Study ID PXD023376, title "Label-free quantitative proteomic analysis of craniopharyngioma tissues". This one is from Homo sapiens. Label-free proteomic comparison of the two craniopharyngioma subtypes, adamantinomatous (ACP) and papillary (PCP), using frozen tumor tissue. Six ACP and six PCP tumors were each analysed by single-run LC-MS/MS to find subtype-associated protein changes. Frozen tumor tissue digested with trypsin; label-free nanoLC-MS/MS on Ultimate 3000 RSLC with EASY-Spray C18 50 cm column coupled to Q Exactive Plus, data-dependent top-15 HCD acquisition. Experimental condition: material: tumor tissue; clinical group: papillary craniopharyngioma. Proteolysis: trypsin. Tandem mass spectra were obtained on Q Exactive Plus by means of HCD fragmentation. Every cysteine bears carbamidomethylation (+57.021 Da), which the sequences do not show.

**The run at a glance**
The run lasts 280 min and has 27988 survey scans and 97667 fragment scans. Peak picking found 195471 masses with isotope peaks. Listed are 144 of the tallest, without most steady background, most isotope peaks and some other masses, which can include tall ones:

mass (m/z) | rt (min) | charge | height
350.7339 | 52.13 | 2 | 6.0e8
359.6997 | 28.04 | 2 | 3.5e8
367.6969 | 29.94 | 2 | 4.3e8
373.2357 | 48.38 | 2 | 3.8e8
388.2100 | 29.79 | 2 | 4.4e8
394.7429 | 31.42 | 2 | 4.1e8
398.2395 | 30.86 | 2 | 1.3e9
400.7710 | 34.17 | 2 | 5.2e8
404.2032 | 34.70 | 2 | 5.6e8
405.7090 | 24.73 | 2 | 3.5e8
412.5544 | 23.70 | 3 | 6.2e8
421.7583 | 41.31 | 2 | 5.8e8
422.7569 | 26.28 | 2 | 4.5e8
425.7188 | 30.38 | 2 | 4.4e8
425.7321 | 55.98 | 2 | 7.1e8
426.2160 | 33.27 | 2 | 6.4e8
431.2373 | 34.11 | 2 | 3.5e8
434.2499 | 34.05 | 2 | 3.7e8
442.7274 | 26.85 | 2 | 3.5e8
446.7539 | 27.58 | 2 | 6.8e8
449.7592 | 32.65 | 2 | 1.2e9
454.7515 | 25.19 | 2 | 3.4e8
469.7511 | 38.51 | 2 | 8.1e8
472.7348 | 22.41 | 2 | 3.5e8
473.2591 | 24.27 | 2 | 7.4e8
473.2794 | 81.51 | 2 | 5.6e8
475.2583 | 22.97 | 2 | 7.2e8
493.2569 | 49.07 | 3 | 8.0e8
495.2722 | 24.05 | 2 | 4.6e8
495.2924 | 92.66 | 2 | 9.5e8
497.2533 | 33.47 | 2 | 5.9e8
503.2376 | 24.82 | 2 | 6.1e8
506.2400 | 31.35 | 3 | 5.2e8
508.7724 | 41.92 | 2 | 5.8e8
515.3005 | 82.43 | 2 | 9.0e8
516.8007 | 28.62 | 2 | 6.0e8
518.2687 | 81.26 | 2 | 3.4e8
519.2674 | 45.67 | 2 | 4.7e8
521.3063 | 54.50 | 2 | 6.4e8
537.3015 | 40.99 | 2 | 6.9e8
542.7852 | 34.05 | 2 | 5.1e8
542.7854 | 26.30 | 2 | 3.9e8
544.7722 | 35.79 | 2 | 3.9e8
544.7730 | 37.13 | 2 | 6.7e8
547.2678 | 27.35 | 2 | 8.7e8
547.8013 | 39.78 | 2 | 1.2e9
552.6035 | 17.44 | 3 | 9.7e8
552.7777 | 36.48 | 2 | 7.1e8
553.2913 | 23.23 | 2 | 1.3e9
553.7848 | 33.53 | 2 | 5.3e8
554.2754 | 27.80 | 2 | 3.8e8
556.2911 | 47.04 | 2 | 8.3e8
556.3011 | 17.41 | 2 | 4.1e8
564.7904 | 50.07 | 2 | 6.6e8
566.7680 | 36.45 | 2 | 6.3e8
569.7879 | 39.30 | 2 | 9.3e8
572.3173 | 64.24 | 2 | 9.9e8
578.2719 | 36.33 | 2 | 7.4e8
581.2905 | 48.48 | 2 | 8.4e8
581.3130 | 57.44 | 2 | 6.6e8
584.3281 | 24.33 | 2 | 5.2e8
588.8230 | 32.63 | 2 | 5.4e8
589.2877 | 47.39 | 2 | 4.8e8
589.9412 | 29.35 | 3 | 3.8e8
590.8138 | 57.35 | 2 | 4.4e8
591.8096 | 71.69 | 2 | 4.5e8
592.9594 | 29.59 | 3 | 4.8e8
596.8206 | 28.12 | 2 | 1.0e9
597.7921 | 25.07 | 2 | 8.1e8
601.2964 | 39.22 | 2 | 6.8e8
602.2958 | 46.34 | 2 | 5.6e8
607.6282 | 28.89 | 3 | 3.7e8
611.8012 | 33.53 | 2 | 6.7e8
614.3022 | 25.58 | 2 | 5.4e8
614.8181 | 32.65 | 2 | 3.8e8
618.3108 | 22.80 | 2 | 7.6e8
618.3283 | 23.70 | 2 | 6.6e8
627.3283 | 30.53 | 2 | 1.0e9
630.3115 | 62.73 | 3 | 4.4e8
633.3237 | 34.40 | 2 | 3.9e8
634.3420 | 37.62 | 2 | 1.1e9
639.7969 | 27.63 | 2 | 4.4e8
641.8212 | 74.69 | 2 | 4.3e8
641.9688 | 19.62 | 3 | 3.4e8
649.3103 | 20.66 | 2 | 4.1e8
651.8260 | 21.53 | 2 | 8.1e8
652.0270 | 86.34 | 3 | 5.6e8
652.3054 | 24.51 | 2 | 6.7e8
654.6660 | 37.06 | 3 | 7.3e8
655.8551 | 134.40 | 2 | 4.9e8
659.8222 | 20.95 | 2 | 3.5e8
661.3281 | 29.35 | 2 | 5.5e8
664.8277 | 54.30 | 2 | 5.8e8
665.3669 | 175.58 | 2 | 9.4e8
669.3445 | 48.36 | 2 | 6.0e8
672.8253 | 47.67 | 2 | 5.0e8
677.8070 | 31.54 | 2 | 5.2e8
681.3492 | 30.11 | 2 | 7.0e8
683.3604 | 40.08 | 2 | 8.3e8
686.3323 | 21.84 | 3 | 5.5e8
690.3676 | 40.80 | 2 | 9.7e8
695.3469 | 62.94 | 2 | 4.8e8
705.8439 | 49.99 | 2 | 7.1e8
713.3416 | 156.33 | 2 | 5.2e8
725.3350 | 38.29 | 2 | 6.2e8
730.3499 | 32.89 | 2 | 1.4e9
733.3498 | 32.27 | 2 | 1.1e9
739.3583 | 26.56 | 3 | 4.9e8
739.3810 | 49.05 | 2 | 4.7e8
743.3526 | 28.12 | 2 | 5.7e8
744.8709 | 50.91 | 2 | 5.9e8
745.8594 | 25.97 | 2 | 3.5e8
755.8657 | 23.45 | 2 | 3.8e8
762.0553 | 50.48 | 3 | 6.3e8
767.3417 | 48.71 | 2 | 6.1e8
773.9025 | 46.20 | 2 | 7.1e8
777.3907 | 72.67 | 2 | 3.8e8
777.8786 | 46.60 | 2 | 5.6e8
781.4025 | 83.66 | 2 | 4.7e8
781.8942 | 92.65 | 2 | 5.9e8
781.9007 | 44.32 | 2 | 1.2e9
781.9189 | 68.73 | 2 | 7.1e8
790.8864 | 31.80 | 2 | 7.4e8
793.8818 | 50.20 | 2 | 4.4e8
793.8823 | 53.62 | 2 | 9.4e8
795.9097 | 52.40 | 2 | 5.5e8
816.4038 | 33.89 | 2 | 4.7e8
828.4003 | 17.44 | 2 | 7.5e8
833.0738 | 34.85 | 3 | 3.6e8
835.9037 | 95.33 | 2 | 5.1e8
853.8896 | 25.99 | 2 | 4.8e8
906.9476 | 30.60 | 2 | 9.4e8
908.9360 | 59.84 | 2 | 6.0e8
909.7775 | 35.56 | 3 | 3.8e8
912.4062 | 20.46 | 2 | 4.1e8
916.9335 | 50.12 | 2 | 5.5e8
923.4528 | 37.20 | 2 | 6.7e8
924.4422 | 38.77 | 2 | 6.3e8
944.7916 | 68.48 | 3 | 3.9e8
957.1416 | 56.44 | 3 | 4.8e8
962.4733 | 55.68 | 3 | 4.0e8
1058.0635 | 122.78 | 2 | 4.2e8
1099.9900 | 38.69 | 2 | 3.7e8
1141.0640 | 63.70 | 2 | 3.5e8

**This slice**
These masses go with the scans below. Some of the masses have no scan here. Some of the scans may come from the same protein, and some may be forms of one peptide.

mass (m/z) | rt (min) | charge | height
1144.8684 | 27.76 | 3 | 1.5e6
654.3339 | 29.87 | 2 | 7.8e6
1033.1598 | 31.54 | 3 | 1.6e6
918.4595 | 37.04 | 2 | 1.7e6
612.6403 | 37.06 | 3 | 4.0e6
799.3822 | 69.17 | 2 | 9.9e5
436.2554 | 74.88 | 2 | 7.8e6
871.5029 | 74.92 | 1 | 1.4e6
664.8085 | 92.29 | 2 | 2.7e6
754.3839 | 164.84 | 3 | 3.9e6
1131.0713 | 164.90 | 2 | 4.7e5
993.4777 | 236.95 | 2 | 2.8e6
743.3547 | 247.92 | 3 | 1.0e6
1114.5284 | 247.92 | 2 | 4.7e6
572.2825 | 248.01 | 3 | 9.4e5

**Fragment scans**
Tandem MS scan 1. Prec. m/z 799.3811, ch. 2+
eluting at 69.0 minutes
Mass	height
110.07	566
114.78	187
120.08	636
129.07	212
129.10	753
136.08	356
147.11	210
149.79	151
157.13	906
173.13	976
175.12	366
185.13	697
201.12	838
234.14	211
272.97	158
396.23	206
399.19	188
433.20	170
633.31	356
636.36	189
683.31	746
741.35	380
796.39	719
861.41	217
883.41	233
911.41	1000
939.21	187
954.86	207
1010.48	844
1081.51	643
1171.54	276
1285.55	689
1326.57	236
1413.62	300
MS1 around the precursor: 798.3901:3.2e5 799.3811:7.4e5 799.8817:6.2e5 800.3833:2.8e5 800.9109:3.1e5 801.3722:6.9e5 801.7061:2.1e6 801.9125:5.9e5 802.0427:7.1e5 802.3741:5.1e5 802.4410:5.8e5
Possible identities:
1. ALGSGMAVDCSTLTSK [99%]
Fragment matches:
| m/z | ion |
|---|---|
| 129.10 | y1-H2O |
| 147.11 | y1 |
| 157.13 | a2 |
| 185.13 | b2 |
| 234.14 | y2 |
| 636.36 | y6 |
| 796.39 | y7 |
| 911.41 | y8 |
| 1010.48 | y9 |
| 1081.51 | y10 |
| 1413.62 | y14 |

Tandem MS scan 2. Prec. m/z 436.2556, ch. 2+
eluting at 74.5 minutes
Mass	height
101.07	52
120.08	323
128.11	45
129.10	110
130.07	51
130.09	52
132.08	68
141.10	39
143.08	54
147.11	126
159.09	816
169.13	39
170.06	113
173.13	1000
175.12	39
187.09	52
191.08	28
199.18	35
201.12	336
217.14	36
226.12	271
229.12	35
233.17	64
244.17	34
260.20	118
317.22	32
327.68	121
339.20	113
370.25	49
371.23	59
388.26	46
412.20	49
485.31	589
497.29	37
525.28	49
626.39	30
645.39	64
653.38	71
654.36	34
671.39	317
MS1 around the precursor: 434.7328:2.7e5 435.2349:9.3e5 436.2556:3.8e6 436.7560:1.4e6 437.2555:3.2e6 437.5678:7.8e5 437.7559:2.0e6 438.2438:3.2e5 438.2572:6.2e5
Possible identities:
1. VTWAPGLK [90%]
2. VTWPAGLK [10%]
Fragment matches, assuming the first:
| m/z | ion |
|---|---|
| 129.10 | y1-H2O |
| 130.09 | y1-NH3 |
| 147.11 | y1 |
| 159.09 | Imm-W |
| 173.13 | a2 |
| 201.12 | b2 |
| 226.12 | internal-APG |
| 260.20 | y2 |
| 317.22 | y3 |
| 327.68 | y6-NH3²⁺ |
| 339.20 | internal-APGL |
| 412.20 | internal-WAPG |
| 485.31 | y5 |
| 654.36 | y6-NH3 |
| 671.39 | y6 |

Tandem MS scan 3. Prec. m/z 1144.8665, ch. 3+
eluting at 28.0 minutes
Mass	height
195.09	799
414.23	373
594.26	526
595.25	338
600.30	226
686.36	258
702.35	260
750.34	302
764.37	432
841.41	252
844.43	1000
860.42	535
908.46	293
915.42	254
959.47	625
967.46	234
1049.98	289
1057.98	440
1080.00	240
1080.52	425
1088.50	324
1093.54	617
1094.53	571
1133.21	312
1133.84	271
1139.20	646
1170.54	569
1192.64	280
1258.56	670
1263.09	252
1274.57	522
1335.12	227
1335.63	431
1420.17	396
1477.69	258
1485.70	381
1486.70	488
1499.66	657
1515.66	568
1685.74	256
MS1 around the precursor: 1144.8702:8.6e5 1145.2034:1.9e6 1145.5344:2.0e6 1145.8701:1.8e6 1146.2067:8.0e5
Possible identities:
1. ELGCLDAYRRHDLSLMSHGSQYGMHPDQR via the M+3 peak [30%]
2. PSDM(ox)AQTQLQSQARSWHSSFSNHQHLHDR [5%]
3. something else [65%]
Fragment matches, assuming the first:
| m/z | ion |
|---|---|
| 750.34 | y13²⁺ |
| 1420.17 | y24-H2O²⁺ |
| 1485.70 | y25²⁺ |
| 1486.70 | b12 |
| 1499.66 | y13 |

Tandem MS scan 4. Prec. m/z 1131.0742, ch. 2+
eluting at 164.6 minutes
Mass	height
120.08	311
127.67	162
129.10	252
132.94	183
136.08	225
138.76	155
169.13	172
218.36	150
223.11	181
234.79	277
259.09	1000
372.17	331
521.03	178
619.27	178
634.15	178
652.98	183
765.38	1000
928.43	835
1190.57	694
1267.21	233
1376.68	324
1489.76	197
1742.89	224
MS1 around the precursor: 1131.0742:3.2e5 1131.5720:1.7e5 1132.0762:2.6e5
Possible identities:
1. EEIFGPVLSVYVYPDDKYK [90%]
Fragment matches:
| m/z | ion |
|---|---|
| 120.08 | Imm-F |
| 129.10 | y1-H2O |
| 136.08 | Imm-Y |
| 259.09 | b2 |
| 372.17 | b3 |
| 619.27 | internal-PDDKY |
| 765.38 | y6 |
| 928.43 | y7 |
| 1190.57 | y9 |
| 1376.68 | y11 |
| 1489.76 | y12 |
| 1742.89 | y15 |

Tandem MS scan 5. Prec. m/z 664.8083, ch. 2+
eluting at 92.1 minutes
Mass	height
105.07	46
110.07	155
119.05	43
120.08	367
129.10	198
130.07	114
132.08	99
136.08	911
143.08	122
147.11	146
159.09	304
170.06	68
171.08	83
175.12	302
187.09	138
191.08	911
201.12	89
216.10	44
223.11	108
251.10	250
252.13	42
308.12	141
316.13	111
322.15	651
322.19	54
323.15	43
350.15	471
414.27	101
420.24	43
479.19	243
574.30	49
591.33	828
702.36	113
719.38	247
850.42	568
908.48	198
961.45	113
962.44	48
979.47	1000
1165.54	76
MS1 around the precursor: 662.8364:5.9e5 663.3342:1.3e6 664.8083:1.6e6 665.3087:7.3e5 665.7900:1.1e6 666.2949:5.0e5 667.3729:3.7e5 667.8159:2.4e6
Possible identities:
1. YWEMQPATFR [99%]
Fragment matches:
| m/z | ion |
|---|---|
| 120.08 | Imm-F |
| 136.08 | Imm-Y |
| 159.09 | Imm-W |
| 175.12 | y1 |
| 316.13 | internal-WE |
| 322.15 | a2 |
| 322.19 | y2 |
| 350.15 | b2 |
| 479.19 | b3 |
| 574.30 | y5-NH3 |
| 591.33 | y5 |
| 702.36 | y6-NH3 |
| 719.38 | y6 |
| 850.42 | y7 |
| 961.45 | y8-H2O |
| 962.44 | y8-NH3 |
| 979.47 | y8 |
| 1165.54 | y9 |

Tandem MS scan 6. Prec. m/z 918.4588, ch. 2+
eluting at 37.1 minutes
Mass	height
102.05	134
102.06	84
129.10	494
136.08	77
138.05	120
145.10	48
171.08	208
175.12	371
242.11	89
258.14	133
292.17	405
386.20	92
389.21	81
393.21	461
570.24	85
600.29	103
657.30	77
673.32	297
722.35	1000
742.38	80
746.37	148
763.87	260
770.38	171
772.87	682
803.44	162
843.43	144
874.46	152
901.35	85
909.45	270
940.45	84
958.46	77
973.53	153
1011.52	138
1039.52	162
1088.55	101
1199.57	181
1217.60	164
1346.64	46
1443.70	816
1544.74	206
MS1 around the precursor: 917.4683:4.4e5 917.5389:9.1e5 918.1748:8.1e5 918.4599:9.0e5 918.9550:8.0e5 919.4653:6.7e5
Possible identities:
1. YKTPEEDVKEVEVDR [99%]
Fragment matches:
| m/z | ion |
|---|---|
| 136.08 | Imm-Y |
| 175.12 | y1 |
| 258.14 | internal-KE |
| 292.17 | b2 |
| 389.21 | y3 |
| 393.21 | b3 |
| 570.24 | internal-PEEDV |
| 722.35 | y12²⁺ |
| 746.37 | y6 |
| 763.87 | y13-H2O²⁺ |
| 772.87 | y13²⁺ |
| 874.46 | y7 |
| 909.45 | precursor-H2O²⁺ |
| 973.53 | y8 |
| 1088.55 | y9 |
| 1217.60 | y10 |
| 1346.64 | y11 |
| 1443.70 | y12 |
| 1544.74 | y13 |

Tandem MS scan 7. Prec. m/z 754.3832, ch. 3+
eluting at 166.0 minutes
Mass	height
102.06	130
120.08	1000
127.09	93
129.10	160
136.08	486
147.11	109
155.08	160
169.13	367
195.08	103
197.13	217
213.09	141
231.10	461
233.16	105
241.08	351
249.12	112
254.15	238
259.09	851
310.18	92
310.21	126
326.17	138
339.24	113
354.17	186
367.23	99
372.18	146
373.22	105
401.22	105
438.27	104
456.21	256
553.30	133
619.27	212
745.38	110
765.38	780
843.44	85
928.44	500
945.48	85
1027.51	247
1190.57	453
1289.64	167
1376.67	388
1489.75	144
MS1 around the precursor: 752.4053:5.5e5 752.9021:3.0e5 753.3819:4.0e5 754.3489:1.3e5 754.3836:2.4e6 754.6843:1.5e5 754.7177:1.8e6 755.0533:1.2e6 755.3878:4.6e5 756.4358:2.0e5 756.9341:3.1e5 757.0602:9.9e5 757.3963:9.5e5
The same neutral mass as scan 4, at another charge. The peaks in common include that scan's b2, b3, y6, y7, y9, y11 and y12.
Possible identities:
1. EEIFGPVLSVYVYPDDKYK [99%]
Fragment matches:
| m/z | ion |
|---|---|
| 102.06 | a1 |
| 120.08 | Imm-F |
| 127.09 | internal-GP-CO |
| 129.10 | y1-H2O |
| 136.08 | Imm-Y |
| 147.11 | y1 |
| 155.08 | internal-GP |
| 169.13 | internal-PV-CO |
| 197.13 | internal-PV |
| 213.09 | internal-PD |
| 231.10 | a2 |
| 241.08 | b2-H2O |
| 254.15 | internal-GPV |
| 259.09 | b2 |
| 310.18 | y2 |
| 310.21 | internal-PVL |
| 354.17 | b3-H2O |
| 367.23 | internal-GPVL |
| 372.18 | b3 |
| 401.22 | internal-FGPV |
| 438.27 | y3 |
| 456.21 | y7-NH3²⁺ |
| 553.30 | y4 |
| 619.27 | internal-PDDKY |
| 745.38 | y12²⁺ |
| 765.38 | y6 |
| 843.44 | y14²⁺ |
| 928.44 | y7 |
| 945.48 | y16²⁺ |
| 1027.51 | y8 |
| 1190.57 | y9 |
| 1289.64 | y10 |
| 1376.67 | y11 |
| 1489.75 | y12 |

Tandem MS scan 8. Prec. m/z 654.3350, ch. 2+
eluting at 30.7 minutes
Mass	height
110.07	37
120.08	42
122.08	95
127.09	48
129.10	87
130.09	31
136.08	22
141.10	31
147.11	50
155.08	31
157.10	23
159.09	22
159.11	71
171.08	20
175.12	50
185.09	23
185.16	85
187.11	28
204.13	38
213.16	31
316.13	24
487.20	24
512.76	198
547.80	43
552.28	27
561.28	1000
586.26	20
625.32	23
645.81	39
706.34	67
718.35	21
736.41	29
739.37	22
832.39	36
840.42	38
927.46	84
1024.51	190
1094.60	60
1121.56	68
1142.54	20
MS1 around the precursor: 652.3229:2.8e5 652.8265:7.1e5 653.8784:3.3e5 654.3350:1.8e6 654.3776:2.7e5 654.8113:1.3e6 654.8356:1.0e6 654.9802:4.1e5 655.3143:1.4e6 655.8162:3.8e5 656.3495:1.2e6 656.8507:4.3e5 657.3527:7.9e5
Possible identities:
1. SVPPSTNSTVYR [99%]
Fragment matches:
| m/z | ion |
|---|---|
| 136.08 | Imm-Y |
| 157.10 | internal-PS-CO |
| 159.11 | a2 |
| 175.12 | y1 |
| 185.09 | internal-PS |
| 187.11 | b2 |
| 512.76 | y9²⁺ |
| 552.28 | y10-H2O²⁺ |
| 561.28 | y10²⁺ |
| 625.32 | y5 |
| 739.37 | y6 |
| 840.42 | y7 |
| 927.46 | y8 |
| 1024.51 | y9 |
| 1121.56 | y10 |

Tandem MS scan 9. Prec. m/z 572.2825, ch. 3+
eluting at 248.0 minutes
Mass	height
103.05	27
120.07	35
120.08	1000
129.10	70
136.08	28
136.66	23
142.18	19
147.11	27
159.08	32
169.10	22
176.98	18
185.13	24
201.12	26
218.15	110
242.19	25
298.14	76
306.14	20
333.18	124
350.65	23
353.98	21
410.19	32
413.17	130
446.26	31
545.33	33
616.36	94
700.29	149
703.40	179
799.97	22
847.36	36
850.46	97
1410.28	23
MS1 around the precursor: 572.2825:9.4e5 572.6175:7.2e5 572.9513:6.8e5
Possible identities:
1. PAEDFGTFFSAVIDAK [99%]
Fragment matches:
| m/z | ion |
|---|---|
| 120.08 | Imm-F |
| 129.10 | y1-H2O |
| 147.11 | y1 |
| 159.08 | internal-GT |
| 169.10 | b2 |
| 201.12 | y2-NH3 |
| 218.15 | y2 |
| 298.14 | b3 |
| 306.14 | internal-FGT |
| 333.18 | y3 |
| 413.17 | b4 |
| 446.26 | y4 |
| 545.33 | y5 |
| 616.36 | y6 |
| 700.29 | b7-H2O |
| 703.40 | y7 |
| 847.36 | b8-H2O |
| 850.46 | y8 |

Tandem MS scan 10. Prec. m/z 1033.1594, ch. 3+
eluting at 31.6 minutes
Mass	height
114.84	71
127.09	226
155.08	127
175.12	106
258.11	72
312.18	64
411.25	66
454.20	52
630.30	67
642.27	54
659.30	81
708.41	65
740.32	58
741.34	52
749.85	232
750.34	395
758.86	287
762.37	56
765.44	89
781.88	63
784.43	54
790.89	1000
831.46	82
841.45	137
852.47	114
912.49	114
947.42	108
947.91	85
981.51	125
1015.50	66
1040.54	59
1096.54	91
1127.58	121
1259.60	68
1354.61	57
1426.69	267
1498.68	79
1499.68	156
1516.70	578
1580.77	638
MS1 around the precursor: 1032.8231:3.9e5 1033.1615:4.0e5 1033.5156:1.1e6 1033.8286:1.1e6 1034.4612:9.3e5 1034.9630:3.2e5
Possible identities: no peptide assigned

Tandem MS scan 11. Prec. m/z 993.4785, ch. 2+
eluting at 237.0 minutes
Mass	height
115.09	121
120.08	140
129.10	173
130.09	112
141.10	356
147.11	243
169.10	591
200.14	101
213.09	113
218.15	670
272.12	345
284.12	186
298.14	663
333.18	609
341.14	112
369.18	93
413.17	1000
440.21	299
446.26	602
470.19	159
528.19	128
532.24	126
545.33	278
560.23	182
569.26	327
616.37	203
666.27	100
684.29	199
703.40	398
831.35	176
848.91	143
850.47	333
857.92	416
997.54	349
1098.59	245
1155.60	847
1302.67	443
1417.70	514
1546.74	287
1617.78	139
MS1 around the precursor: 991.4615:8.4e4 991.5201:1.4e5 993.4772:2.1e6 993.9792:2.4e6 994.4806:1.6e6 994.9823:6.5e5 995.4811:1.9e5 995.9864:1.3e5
Relative to scan 9, the neutral mass is about 271.12 Da heavier. The peaks in common include that scan's y1, y2, y3, y4, y5, y6, y7 and y8. Moved by the same mass: scan 9's b2 to 440.21 (b5 here), b3 to 569.26 (b6 here), b4 to 684.29 (b7 here).
Possible identities:
1. VGDPAEDFGTFFSAVIDAK [99%]
Fragment matches:
| m/z | ion |
|---|---|
| 120.08 | Imm-F |
| 129.10 | a2 |
| 130.09 | y1-NH3 |
| 141.10 | internal-PA-CO |
| 147.11 | y1 |
| 169.10 | internal-PA |
| 200.14 | y2-H2O |
| 213.09 | internal-DP |
| 218.15 | y2 |
| 272.12 | b3 |
| 284.12 | internal-DPA |
| 298.14 | internal-PAE |
| 333.18 | y3 |
| 341.14 | internal-GDPA |
| 369.18 | b4 |
| 413.17 | internal-DPAE |
| 440.21 | b5 |
| 446.26 | y4 |
| 545.33 | y5 |
| 560.23 | internal-PAEDF |
| 569.26 | b6 |
| 616.37 | y6 |
| 666.27 | b7-H2O |
| 684.29 | b7 |
| 703.40 | y7 |
| 831.35 | b8 |
| 848.91 | y16-H2O²⁺ |
| 850.47 | y8 |
| 857.92 | y16²⁺ |
| 997.54 | y9 |
| 1098.59 | y10 |
| 1155.60 | y11 |
| 1302.67 | y12 |
| 1417.70 | y13 |
| 1546.74 | y14 |
| 1617.78 | y15 |

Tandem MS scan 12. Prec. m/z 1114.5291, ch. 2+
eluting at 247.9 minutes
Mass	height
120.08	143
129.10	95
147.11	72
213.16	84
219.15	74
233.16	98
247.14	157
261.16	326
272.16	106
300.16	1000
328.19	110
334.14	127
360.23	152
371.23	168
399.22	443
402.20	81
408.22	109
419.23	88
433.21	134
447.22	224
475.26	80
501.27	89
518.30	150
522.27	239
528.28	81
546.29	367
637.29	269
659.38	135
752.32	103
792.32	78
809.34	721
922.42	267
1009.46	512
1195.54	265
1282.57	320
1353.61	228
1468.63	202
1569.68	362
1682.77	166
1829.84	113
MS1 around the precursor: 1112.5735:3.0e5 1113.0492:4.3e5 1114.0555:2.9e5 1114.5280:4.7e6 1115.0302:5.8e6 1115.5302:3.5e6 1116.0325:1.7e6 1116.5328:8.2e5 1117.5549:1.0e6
Possible identities:
1. ADIVFLTDASWSIGDDNFNK [99%]
Fragment matches:
| m/z | ion |
|---|---|
| 120.08 | Imm-F |
| 129.10 | y1-H2O |
| 147.11 | y1 |
| 213.16 | internal-IV |
| 219.15 | internal-VF-CO |
| 247.14 | internal-VF |
| 261.16 | y2 |
| 272.16 | a3 |
| 300.16 | b3 |
| 328.19 | internal-DIV |
| 360.23 | internal-IVF |
| 371.23 | a4 |
| 399.22 | b4 |
| 408.22 | y3 |
| 475.26 | internal-DIVF |
| 518.30 | a5 |
| 522.27 | y4 |
| 528.28 | b5-H2O |
| 546.29 | b5 |
| 637.29 | y5 |
| 659.38 | b6 |
| 752.32 | y6 |
| 792.32 | y7-NH3 |
| 809.34 | y7 |
| 922.42 | y8 |
| 1009.46 | y9 |
| 1195.54 | y10 |
| 1282.57 | y11 |
| 1353.61 | y12 |
| 1468.63 | y13 |
| 1569.68 | y14 |
| 1682.77 | y15 |
| 1829.84 | y16 |

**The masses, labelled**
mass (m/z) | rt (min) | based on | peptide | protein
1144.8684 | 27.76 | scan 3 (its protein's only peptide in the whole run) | ELGCLDAYRRHDLSLMSHGSQYGMHPDQR via the M+3 peak (only a guess) | TFAP2D, if the peptide is right (rests on one peptide)
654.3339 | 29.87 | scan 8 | SVPPSTNSTVYR | ALDH4A1
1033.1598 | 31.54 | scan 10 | no label | -
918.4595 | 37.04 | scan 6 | YKTPEEDVKEVEVDR | COL12A1
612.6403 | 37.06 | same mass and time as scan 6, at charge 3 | YKTPEEDVKEVEVDR | COL12A1
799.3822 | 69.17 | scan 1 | ALGSGMAVDCSTLTSK | TACSTD2
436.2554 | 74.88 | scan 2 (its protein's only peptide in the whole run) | VTWAPGLK | WDR73 (rests on one peptide)
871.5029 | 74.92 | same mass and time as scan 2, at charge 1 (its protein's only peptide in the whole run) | VTWAPGLK | WDR73 (rests on one peptide)
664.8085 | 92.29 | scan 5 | YWEMQPATFR | ASPN
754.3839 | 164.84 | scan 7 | EEIFGPVLSVYVYPDDKYK | ALDH4A1
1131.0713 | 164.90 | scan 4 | EEIFGPVLSVYVYPDDKYK | ALDH4A1
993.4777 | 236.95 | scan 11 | VGDPAEDFGTFFSAVIDAK | ALDH4A1
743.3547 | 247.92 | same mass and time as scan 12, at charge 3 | ADIVFLTDASWSIGDDNFNK | COL12A1
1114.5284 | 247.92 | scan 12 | ADIVFLTDASWSIGDDNFNK | COL12A1
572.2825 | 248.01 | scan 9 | PAEDFGTFFSAVIDAK | ALDH4A1

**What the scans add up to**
- Scans 4, 7, 8, 9 and 11: 4 peptides of Delta-1-pyrroline-5-carboxylate dehydrogenase, mitochondrial (ALDH4A1, P30038). These scans cover residues 187-198, 377-395 and 446-464 of its 563 residues.
- Scans 6 and 12: 2 peptides of Collagen alpha-1(XII) chain (COL12A1, Q99715). These scans cover residues 1600-1614 and 2322-2341 of its 3063 residues.